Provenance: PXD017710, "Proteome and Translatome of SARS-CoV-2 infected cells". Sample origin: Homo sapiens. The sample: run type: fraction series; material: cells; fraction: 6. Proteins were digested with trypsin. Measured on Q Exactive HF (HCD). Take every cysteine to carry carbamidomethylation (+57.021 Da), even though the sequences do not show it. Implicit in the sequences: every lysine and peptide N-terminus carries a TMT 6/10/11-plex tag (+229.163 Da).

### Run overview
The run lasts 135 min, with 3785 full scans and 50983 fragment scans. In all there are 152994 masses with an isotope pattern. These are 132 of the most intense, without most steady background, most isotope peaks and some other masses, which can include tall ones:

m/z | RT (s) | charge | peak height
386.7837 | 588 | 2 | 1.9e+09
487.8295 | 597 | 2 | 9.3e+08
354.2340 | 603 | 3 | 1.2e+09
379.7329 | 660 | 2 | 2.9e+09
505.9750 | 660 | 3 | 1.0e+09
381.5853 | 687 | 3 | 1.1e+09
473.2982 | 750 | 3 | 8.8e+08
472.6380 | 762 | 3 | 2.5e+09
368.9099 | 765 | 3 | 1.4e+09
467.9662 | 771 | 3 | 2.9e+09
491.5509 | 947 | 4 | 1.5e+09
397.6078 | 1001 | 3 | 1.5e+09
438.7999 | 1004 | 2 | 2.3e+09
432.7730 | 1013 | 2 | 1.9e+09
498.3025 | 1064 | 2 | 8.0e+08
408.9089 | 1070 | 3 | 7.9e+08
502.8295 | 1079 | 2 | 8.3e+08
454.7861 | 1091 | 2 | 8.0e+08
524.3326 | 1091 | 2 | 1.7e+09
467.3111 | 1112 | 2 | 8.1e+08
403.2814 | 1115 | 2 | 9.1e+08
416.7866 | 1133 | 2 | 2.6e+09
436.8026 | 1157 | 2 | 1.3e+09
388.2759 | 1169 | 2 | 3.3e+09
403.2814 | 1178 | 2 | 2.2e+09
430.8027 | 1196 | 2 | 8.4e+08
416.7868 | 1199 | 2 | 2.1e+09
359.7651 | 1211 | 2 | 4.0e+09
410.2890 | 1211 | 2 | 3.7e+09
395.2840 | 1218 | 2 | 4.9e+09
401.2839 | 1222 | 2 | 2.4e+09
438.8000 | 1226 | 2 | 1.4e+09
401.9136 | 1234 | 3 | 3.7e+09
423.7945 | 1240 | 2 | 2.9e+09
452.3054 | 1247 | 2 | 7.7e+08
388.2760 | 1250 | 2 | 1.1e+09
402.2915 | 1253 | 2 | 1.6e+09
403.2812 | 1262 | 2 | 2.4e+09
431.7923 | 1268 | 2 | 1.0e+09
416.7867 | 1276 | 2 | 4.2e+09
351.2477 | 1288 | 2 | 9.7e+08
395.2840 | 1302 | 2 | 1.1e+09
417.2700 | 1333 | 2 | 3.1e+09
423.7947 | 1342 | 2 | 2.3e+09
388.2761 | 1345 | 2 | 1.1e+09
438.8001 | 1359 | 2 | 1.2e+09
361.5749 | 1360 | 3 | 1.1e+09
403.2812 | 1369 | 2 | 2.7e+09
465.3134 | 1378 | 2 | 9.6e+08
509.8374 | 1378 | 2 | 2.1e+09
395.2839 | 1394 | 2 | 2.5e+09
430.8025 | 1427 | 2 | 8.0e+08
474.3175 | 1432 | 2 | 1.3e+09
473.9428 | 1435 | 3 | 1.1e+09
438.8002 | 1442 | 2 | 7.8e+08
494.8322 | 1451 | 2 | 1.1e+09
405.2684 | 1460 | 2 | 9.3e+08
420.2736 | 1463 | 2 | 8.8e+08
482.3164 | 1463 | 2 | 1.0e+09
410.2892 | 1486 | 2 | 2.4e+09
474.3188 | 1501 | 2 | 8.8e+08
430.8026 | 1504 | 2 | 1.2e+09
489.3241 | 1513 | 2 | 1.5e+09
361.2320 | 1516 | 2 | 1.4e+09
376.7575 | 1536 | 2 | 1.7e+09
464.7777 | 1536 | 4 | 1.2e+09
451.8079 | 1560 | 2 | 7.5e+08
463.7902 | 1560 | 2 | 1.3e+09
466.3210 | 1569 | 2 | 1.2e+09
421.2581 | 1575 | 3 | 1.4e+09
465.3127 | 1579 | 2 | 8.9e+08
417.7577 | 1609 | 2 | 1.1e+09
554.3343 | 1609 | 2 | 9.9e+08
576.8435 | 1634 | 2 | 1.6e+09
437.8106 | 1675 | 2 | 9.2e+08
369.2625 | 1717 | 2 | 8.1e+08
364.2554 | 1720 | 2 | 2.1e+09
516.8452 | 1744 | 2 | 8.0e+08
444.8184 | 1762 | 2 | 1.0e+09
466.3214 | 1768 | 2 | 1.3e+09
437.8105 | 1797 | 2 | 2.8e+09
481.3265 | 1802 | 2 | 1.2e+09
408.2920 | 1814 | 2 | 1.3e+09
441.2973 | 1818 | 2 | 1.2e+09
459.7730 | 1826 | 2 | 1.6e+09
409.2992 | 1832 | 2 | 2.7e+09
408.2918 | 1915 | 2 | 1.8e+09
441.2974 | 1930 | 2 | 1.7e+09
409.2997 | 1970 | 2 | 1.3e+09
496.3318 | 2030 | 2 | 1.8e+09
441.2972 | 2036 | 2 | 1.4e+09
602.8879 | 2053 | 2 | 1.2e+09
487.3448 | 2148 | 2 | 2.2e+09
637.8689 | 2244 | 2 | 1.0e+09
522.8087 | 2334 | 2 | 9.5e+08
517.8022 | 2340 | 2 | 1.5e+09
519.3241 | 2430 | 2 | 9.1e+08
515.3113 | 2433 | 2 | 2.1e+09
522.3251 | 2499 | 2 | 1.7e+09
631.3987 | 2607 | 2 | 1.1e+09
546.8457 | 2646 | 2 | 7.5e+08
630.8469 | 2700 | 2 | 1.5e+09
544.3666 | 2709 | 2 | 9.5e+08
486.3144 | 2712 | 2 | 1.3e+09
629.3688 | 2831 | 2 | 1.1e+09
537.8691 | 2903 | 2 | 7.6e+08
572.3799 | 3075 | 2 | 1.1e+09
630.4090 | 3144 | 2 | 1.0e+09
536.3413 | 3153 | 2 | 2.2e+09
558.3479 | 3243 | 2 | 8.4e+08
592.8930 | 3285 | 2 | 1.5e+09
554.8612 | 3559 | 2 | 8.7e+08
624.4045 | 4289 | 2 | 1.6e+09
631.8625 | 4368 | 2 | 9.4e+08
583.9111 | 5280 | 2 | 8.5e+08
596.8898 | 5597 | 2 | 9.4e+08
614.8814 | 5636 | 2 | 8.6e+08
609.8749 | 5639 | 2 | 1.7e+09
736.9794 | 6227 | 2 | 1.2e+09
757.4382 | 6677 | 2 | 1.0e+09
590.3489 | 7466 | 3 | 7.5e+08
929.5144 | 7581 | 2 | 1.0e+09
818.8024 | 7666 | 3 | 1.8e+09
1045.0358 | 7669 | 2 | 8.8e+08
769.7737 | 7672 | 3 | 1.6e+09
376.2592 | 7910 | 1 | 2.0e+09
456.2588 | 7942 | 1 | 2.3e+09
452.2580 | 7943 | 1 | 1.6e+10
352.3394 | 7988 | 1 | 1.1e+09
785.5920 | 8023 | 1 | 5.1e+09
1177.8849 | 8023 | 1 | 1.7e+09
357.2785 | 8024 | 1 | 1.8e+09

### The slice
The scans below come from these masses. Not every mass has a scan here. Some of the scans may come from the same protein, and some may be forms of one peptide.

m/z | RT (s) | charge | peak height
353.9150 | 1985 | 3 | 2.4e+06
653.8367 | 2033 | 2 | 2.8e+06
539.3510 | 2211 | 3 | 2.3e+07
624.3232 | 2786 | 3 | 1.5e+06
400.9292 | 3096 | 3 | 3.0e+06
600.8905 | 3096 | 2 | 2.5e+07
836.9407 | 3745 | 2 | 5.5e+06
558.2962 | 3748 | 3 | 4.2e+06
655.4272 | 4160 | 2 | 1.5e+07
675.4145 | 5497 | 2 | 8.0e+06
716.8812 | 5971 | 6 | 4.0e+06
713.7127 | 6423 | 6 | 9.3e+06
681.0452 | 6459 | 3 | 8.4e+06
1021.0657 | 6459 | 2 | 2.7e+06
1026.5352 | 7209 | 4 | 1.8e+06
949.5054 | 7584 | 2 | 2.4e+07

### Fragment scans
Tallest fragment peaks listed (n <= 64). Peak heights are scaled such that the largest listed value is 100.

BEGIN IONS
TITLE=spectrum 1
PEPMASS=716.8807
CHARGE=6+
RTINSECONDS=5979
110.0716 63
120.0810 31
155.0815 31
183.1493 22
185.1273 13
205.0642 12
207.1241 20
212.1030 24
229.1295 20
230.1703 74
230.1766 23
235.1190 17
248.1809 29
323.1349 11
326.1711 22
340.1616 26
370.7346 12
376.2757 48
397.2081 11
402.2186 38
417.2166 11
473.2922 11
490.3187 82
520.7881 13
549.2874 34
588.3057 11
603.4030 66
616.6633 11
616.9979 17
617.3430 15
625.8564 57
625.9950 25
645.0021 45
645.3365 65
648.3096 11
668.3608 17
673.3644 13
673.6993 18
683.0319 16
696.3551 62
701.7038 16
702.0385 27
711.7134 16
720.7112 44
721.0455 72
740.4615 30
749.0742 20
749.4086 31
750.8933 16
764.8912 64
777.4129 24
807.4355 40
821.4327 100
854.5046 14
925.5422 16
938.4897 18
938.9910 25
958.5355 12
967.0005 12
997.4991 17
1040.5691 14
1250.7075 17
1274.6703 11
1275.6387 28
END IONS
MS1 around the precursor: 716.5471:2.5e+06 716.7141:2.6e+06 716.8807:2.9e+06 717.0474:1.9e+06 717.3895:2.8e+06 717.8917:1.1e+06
What each peak is:
- 110.0716: immonium H
- 120.0810: immonium F
- 155.0815: int. GP
- 205.0642: int. GM[Oxidation]
- 207.1241: int. PH-CO
- 212.1030: int. GPG
- 230.1703: intact tag
- 235.1190: int. PH
- 326.1711: int. PID
- 340.1616: int. PGGQ
- 370.7346: y4++
- 376.2757: y1+
- 397.2081: int. PIDA
- 402.2186: b2+
- 473.2922: y2-NH3+
- 490.3187: y2+
- 520.7881: y7++
- 549.2874: b3+
- 588.3057: b8++
- 603.4030: y3+
- 617.3430: y9-NH3++
- 625.8564: y9++
- 625.9950: b14+++
- 645.0021: b15+++
- 645.3365: b15+++ iso1
- 648.3096: int. PIDANH
- 668.3608: a4+
- 696.3551: b4+
- 701.7038: b17+++
- 702.0385: b17+++ iso1
- 720.7112: b18+++
- 721.0455: b18+++ iso1
- 740.4615: y4+
- 764.8912: b11++
- 777.4129: b20+++
- 821.4327: b12++
- 854.5046: y5+
- 925.5422: y6+
- 938.4897: b14++
- 938.9910: b14++ iso1
- 967.0005: b15++
- 1040.5691: y7+
- 1250.7075: y9+
Candidate: GDFFPPERPQQLPHGLGGIGM[Oxidation]GLGPGGQPIDANHLNK picked at isotope +3
Estimated confidence: 55%
Lower-ranked matches: GDFFPPERPQQLPHGLGGIGMGLGP[Oxidation]GGQPIDANHLNK picked at isotope +3 - 40%
Source protein: Heterogeneous nuclear ribonucleoprotein M (HNRNPM, P52272)

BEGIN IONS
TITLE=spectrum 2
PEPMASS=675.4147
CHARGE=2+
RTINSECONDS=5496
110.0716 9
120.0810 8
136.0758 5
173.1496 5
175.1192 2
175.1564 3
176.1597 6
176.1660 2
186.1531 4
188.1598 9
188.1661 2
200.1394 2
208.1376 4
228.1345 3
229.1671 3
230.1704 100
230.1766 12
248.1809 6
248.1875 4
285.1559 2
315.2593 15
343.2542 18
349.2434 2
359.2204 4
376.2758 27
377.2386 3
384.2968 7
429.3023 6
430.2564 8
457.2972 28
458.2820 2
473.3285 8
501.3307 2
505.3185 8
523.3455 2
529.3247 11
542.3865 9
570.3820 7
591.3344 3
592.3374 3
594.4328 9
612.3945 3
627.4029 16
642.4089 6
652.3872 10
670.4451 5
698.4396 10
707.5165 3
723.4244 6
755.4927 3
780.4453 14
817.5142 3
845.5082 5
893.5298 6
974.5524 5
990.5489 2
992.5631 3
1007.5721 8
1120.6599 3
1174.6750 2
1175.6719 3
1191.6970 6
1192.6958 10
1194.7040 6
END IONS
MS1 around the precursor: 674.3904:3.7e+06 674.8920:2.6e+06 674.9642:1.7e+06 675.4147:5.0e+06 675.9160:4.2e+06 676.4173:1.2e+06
What each peak is:
- 120.0810: immonium F
- 200.1394: int. NL-CO
- 228.1345: int. NL
- 230.1704: intact tag
- 285.1559: int. NLG
- 315.2593: a1+
- 343.2542: b1+
- 376.2758: y1+
- 429.3023: a2+
- 457.2972: b2+
- 505.3185: y2+
- 542.3865: a3+
- 570.3820: b3+
- 627.4029: b4+
- 652.3872: y3+
- 670.4451: a5+
- 698.4396: b5+
- 723.4244: y4+
- 780.4453: y5+
- 817.5142: a6+
- 845.5082: b6+
- 893.5298: y6+
- 974.5524: b7+
- 990.5489: y7-NH3+
- 1007.5721: y7+
Candidate: LNLGAFEK
Estimated confidence: 99%
Lower-ranked matches: none found
Source protein: Signal-transducing adaptor protein 2 (STAP2, Q9UGK3)

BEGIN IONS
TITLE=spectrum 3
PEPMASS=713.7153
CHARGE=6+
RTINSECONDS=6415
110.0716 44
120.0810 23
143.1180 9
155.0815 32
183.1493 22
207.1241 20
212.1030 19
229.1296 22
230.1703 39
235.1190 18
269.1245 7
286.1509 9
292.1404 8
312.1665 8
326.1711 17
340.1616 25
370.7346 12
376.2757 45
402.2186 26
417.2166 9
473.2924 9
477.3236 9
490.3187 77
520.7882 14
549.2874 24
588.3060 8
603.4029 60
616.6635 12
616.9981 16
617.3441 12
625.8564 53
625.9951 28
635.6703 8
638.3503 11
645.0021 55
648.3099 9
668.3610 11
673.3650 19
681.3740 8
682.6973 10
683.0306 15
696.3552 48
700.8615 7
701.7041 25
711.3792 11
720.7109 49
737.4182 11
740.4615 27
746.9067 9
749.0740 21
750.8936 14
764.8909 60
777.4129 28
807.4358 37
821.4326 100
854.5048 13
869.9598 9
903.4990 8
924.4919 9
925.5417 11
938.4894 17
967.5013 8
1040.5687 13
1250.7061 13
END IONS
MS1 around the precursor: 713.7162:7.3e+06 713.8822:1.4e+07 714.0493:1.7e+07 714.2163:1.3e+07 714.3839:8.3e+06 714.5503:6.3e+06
What each peak is:
- 110.0716: immonium H
- 120.0810: immonium F
- 155.0815: int. GP
- 207.1241: int. PH-CO
- 212.1030: int. GPG
- 230.1703: intact tag
- 235.1190: int. PH
- 269.1245: int. GPGG
- 286.1509: int. ER
- 292.1404: int. PHG
- 326.1711: int. PID
- 340.1616: int. PGGQ
- 370.7346: y4++
- 376.2757: y1+
- 402.2186: b2+
- 473.2924: y2-NH3+
- 490.3187: y2+
- 520.7882: y7++
- 549.2874: b3+
- 588.3060: b8++
- 603.4029: y3+
- 617.3441: y9-NH3++
- 625.8564: y9++
- 625.9951: b14+++
- 645.0021: b15+++
- 648.3099: int. PIDANH
- 668.3610: a4+
- 681.3740: y10-NH3++
- 682.6973: b16+++
- 683.0306: b16+++ iso1
- 696.3552: b4+
- 700.8615: b10++
- 701.7041: b17+++
- 720.7109: b18+++
- 740.4615: y4+
- 746.9067: y12++
- 764.8909: b11++
- 777.4129: b20+++
- 821.4326: b12++
- 854.5048: y5+
- 869.9598: b13++
- 925.5417: y6+
- 938.4894: b14++
- 1040.5687: y7+
- 1250.7061: y9+
Candidate: GDFFPPERPQQLPHGLGGIGMGLGPGGQPIDANHLNK
Estimated confidence: 99%
Lower-ranked matches: none found
Source protein: Heterogeneous nuclear ribonucleoprotein M (HNRNPM, P52272)

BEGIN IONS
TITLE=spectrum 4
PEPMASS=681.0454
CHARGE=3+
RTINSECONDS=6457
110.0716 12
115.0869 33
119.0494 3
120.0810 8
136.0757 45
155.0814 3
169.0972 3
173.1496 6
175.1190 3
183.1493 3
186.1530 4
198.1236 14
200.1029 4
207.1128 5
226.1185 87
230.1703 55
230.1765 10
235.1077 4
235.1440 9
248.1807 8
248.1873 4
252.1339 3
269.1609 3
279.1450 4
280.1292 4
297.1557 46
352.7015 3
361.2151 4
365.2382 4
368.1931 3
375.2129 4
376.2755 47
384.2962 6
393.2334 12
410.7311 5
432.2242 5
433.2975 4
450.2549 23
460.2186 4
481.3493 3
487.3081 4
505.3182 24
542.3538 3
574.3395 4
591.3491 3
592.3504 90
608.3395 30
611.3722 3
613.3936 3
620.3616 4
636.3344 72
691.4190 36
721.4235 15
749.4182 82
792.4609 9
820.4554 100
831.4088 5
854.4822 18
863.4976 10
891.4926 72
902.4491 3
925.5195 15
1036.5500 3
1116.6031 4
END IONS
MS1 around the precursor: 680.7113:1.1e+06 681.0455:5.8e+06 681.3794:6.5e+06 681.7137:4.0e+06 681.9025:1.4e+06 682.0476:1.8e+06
What each peak is:
- 136.0757: immonium Y
- 169.0972: int. AP
- 198.1236: int. PQ-CO
- 200.1029: int. QA
- 207.1128: int. AY-CO
- 226.1185: int. PQ
- 230.1703: intact tag
- 235.1077: int. AY
- 297.1557: int. APQ
- 365.2382: a1+
- 368.1931: int. AAPQ
- 376.2755: y1+
- 393.2334: b1+
- 450.2549: b2+
- 460.2186: int. PQAY
- 487.3081: y2-H2O+
- 505.3182: y2+
- 574.3395: y3-H2O+
- 592.3504: y3+
- 608.3395: a3+
- 636.3344: b3+
- 691.4190: y4+
- 721.4235: a4+
- 749.4182: b4+
- 792.4609: a5+
- 820.4554: b5+
- 854.4822: y5+
- 863.4976: a6+
- 891.4926: b6+
- 925.5195: y6+
- 1036.5500: y7-NH3+
- 1116.6031: b8+
Candidate: YGWLAAPQAYVSEK
Estimated confidence: 99%
Lower-ranked matches: none found
Source protein: 1,4-alpha-glucan-branching enzyme (GBE1, Q04446)

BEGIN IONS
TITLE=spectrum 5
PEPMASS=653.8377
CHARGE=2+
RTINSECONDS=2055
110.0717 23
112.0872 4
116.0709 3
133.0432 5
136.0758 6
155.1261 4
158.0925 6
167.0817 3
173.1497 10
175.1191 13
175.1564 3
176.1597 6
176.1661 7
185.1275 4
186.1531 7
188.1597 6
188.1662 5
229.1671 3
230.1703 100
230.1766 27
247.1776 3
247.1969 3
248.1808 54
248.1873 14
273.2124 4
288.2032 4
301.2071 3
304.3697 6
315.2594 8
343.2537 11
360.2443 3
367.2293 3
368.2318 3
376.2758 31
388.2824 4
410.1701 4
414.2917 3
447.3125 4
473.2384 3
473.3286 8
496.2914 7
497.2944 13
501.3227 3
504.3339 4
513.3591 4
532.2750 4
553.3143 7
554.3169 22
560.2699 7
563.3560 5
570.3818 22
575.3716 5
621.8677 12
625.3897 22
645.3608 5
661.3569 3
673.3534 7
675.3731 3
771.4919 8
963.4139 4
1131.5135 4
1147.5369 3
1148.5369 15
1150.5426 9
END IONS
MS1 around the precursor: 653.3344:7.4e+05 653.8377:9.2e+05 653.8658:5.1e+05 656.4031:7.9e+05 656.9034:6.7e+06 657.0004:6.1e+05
What each peak is: none
Candidate: no reliable match

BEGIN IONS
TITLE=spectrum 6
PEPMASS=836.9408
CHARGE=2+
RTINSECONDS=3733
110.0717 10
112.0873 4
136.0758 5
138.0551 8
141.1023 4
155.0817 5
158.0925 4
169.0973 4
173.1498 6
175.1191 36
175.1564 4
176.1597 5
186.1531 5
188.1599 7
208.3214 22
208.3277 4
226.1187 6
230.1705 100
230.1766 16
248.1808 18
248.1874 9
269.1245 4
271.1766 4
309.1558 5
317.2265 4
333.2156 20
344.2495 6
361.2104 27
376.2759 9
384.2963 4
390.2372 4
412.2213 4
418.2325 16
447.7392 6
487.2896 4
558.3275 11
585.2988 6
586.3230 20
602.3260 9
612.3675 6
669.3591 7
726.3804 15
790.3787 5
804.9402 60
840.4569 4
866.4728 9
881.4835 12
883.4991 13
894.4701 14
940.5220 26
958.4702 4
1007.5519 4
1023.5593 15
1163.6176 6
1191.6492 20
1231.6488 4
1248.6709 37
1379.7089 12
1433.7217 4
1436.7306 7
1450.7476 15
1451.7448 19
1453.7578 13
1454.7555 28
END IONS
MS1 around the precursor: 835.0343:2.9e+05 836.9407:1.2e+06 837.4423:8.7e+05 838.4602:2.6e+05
What each peak is:
- 112.0873: immonium R-NH3
- 158.0925: y1-NH3+
- 175.1191: y1+
- 226.1187: int. GPA
- 230.1705: intact tag
- 333.2156: a1+
- 361.2104: b1+
- 390.2372: a2+
- 418.2325: b2+
- 487.2896: a3+
- 558.3275: a4+
- 585.2988: y6-NH3+
- 586.3230: b4+
- 602.3260: y6+
- 669.3591: b5-CH4SO+
- 726.3804: b6-CH4SO+
- 790.3787: b6+
- 804.9402: precursor-CH4SO++
- 866.4728: y9-NH3+
- 883.4991: y9+
- 894.4701: b8-CH4SO+
- 940.5220: y10+
- 958.4702: b8+
- 1007.5519: b9-CH4SO+
- 1023.5593: y11-CH4SO+
- 1191.6492: y13-CH4SO+
- 1248.6709: y14-CH4SO+
Candidate: MGPAM[Oxidation]GPALGAGIER
Estimated confidence: 99%
Lower-ranked matches: none found
Source protein: Heterogeneous nuclear ribonucleoprotein M (HNRNPM, P52272)

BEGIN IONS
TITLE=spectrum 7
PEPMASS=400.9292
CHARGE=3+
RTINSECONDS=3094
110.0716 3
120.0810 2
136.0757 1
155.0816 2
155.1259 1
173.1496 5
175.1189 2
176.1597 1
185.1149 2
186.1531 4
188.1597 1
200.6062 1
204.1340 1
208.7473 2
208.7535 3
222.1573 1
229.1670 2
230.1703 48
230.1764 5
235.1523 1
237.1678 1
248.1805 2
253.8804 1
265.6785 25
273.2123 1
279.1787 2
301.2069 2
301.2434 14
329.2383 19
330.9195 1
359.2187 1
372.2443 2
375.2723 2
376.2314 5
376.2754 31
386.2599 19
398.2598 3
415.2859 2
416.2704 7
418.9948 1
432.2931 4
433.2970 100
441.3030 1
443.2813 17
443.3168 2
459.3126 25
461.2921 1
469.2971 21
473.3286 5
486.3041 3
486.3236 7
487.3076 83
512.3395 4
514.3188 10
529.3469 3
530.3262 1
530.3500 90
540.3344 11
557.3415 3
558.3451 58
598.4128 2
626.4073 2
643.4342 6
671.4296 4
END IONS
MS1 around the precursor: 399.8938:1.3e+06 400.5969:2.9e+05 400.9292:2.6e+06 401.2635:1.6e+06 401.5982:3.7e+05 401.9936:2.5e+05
What each peak is:
- 155.0816: int. PG
- 230.1703: intact tag
- 265.6785: y3++
- 301.2434: a1+
- 329.2383: b1+
- 376.2754: y1+
- 386.2599: b2+
- 415.2859: y2-H2O+
- 416.2704: y2-NH3+
- 433.2970: y2+
- 459.3126: a3+
- 469.2971: b3-H2O+
- 487.3076: b3+
- 512.3395: y3-H2O+
- 530.3500: y3+
- 540.3344: b4-H2O+
- 558.3451: b4+
- 626.4073: y4-NH3+
- 643.4342: y4+
- 671.4296: b5+
Candidate: VGTALPGK
Estimated confidence: 99%
Lower-ranked matches: none found
Source protein: 1,4-alpha-glucan-branching enzyme (GBE1, Q04446)

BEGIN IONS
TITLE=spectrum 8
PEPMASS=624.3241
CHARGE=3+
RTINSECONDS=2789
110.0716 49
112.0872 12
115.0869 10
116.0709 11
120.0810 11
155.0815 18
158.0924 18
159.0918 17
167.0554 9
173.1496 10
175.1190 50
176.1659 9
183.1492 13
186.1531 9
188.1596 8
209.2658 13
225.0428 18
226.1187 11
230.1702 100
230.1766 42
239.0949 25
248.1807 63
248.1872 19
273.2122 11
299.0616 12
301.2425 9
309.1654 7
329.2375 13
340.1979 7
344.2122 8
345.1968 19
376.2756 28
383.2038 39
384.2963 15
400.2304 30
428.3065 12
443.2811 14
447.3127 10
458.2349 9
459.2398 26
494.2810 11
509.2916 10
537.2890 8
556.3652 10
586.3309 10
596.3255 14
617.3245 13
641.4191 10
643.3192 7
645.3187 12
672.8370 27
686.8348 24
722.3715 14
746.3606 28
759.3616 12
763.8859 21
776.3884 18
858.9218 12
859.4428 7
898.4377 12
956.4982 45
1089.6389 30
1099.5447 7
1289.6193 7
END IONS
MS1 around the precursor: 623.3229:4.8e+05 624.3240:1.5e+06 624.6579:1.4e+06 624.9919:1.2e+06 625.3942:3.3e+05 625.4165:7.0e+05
What each peak is:
- 112.0872: immonium R-NH3
- 158.0924: y1-NH3+
- 159.0918: immonium W
- 175.1190: y1+
- 226.1187: int. PGA
- 230.1702: intact tag
- 345.1968: b1+
- 383.2038: y4-NH3+
- 400.2304: y4+
- 458.2349: b5++
- 459.2398: b2+
- 586.3309: y6+
- 617.3245: a3+
- 643.3192: b8++
- 645.3187: b3+
- 686.8348: b9++
- 746.3606: y7+
- 759.3616: b4+
- 763.8859: y13++
- 776.3884: b11-NH3++
- 859.4428: y8+
- 898.4377: b5-NH3+
- 956.4982: y9+
Candidate: DNWNRPICSVPGAR
Estimated confidence: 99%
Lower-ranked matches: none found
Source protein: Serine palmitoyltransferase 2 (SPTLC2, O15270)

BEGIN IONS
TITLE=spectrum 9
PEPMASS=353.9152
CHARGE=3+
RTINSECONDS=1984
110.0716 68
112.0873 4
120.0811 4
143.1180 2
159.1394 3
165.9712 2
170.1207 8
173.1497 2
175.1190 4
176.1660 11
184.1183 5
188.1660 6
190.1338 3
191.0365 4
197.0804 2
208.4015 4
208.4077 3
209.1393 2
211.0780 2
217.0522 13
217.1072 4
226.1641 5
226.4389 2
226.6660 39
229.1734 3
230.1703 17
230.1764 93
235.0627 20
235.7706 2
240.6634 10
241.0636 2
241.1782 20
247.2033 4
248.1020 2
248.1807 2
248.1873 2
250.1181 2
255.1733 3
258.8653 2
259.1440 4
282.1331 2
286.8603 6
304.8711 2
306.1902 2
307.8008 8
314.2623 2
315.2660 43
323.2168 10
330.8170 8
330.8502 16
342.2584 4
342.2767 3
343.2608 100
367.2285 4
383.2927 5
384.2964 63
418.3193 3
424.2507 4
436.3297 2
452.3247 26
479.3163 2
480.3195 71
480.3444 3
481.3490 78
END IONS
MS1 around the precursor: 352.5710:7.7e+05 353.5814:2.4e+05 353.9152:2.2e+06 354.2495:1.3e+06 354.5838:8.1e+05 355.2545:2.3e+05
What each peak is: none
Candidate: none found

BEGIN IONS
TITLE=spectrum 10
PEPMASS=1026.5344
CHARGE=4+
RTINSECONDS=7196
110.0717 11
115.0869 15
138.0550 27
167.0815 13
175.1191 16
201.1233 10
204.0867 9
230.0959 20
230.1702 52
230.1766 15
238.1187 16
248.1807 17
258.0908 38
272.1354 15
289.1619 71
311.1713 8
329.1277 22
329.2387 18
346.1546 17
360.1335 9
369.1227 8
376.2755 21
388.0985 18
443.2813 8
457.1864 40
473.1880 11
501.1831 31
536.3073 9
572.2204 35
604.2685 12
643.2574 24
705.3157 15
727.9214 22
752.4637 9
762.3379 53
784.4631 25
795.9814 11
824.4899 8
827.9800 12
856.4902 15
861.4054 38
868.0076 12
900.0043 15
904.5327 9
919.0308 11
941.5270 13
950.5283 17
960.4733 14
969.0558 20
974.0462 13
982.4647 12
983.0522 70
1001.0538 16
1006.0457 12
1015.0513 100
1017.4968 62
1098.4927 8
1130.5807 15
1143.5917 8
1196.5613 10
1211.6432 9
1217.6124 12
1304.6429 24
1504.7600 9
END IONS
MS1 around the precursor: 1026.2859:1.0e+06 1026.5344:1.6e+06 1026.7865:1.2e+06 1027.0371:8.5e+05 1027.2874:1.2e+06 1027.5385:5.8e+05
What each peak is:
- 175.1191: y1+
- 201.1233: int. VT
- 230.0959: int. PC-CO
- 230.1702: intact tag
- 258.0908: int. PC
- 272.1354: y2-NH3+
- 289.1619: y2+
- 329.1277: int. PCA
- 329.2387: b1+
- 360.1335: int. CAQ
- 443.2813: b2+
- 457.1864: int. PCAQ
- 604.2685: y5+
- 705.3157: y6+
- 727.9214: b12++
- 762.3379: y7+
- 784.4631: b13++
- 827.9800: b14++
- 856.4902: b15++
- 861.4054: y8+
- 900.0043: b16++
- 941.5270: b17-H2O++
- 950.5283: b17++
- 960.4733: y9+
- 1006.0457: b18-H2O++
- 1015.0513: b18++
- 1017.4968: y10+
- 1130.5807: y11+
- 1143.5917: b20++
- 1217.6124: y12+
- 1304.6429: y13+
- 1504.7600: y15+
Candidate: VNVTVRPGLAM[Oxidation]ALSGSTEPCAQLSISSIGVVGTAEDNR picked at isotope +1
Estimated confidence: 65%
Lower-ranked matches: VNVTVRP[Oxidation]GLAMALSGSTEPCAQLSISSIGVVGTAEDNR picked at isotope +1 - 35%
Source protein: D-dopachrome decarboxylase (DDT, P30046) (or a close relative)

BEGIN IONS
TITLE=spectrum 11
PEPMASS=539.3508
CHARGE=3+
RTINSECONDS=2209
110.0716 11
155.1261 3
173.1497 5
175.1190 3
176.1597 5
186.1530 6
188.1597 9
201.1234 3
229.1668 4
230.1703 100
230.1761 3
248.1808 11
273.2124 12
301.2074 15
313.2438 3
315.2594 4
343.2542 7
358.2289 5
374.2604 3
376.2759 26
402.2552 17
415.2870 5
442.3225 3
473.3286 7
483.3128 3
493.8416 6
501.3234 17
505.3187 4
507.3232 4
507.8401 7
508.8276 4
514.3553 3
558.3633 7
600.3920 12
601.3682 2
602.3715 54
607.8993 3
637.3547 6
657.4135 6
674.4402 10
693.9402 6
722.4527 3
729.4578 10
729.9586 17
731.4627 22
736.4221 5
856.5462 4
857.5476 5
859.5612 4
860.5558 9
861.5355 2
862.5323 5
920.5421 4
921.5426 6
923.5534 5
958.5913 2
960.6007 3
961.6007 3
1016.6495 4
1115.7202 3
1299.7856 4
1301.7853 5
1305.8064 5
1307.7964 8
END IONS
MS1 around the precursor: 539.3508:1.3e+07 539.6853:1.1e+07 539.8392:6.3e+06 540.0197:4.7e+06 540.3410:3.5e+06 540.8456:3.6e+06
What each peak is:
- 230.1703: intact tag
- 273.2124: a1+
- 301.2074: b1+
- 374.2604: a2+
- 376.2759: y1+
- 402.2552: b2+
- 473.3286: a3+
- 483.3128: b3-H2O+
- 501.3234: b3+
- 505.3187: y2+
- 507.8401: b6++
- 508.8276: y5++
- 514.3553: int. VGK
- 558.3633: y6++
- 600.3920: b4+
- 602.3715: y3+
- 607.8993: y7++
- 657.4135: b5+
- 1016.6495: y5+
- 1115.7202: y6+
Candidate: ATVVGKPEK
Estimated confidence: 99%
Lower-ranked matches: none found
Source protein: Haloacid dehalogenase-like hydrolase domain-containing protein 2 (HDHD2, Q9H0R4)

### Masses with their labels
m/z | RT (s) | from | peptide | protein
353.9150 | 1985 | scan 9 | not assigned | -
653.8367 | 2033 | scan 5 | not assigned | -
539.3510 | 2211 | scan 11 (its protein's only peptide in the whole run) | ATVVGKPEK | HDHD2 (rests on one peptide)
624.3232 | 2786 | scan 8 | DNWNRPICSVPGAR | SPTLC2
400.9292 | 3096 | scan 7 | VGTALPGK | GBE1
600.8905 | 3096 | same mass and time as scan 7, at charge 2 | VGTALPGK | GBE1
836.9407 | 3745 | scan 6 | MGPAM[Oxidation]GPALGAGIER | HNRNPM
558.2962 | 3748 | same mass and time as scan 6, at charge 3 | MGPAM[Oxidation]GPALGAGIER | HNRNPM
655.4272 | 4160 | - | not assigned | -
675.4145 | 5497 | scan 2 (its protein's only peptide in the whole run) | LNLGAFEK | STAP2 (rests on one peptide)
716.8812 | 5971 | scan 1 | GDFFPPERPQQLPHGLGGIGM[Oxidation]GLGPGGQPIDANHLNK picked at isotope +3 (site uncertain) | HNRNPM
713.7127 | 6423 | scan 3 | GDFFPPERPQQLPHGLGGIGMGLGPGGQPIDANHLNK | HNRNPM
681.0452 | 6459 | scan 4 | YGWLAAPQAYVSEK | GBE1
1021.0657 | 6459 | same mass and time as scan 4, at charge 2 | YGWLAAPQAYVSEK | GBE1
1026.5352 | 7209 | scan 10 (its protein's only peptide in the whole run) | VNVTVRPGLAM[Oxidation]ALSGSTEPCAQLSISSIGVVGTAEDNR picked at isotope +1 (site uncertain) | DDT (or a close relative) (rests on one peptide)
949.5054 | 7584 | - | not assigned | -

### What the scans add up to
- Scans 1, 3 and 6: 2 peptides of Heterogeneous nuclear ribonucleoprotein M (HNRNPM, P52272). These scans cover residues 286-322 and 592-606 of its 730 residues.
- Scans 4 and 7: 2 peptides of 1,4-alpha-glucan-branching enzyme (GBE1, Q04446). These scans cover residues 594-607 and 638-645 of its 702 residues.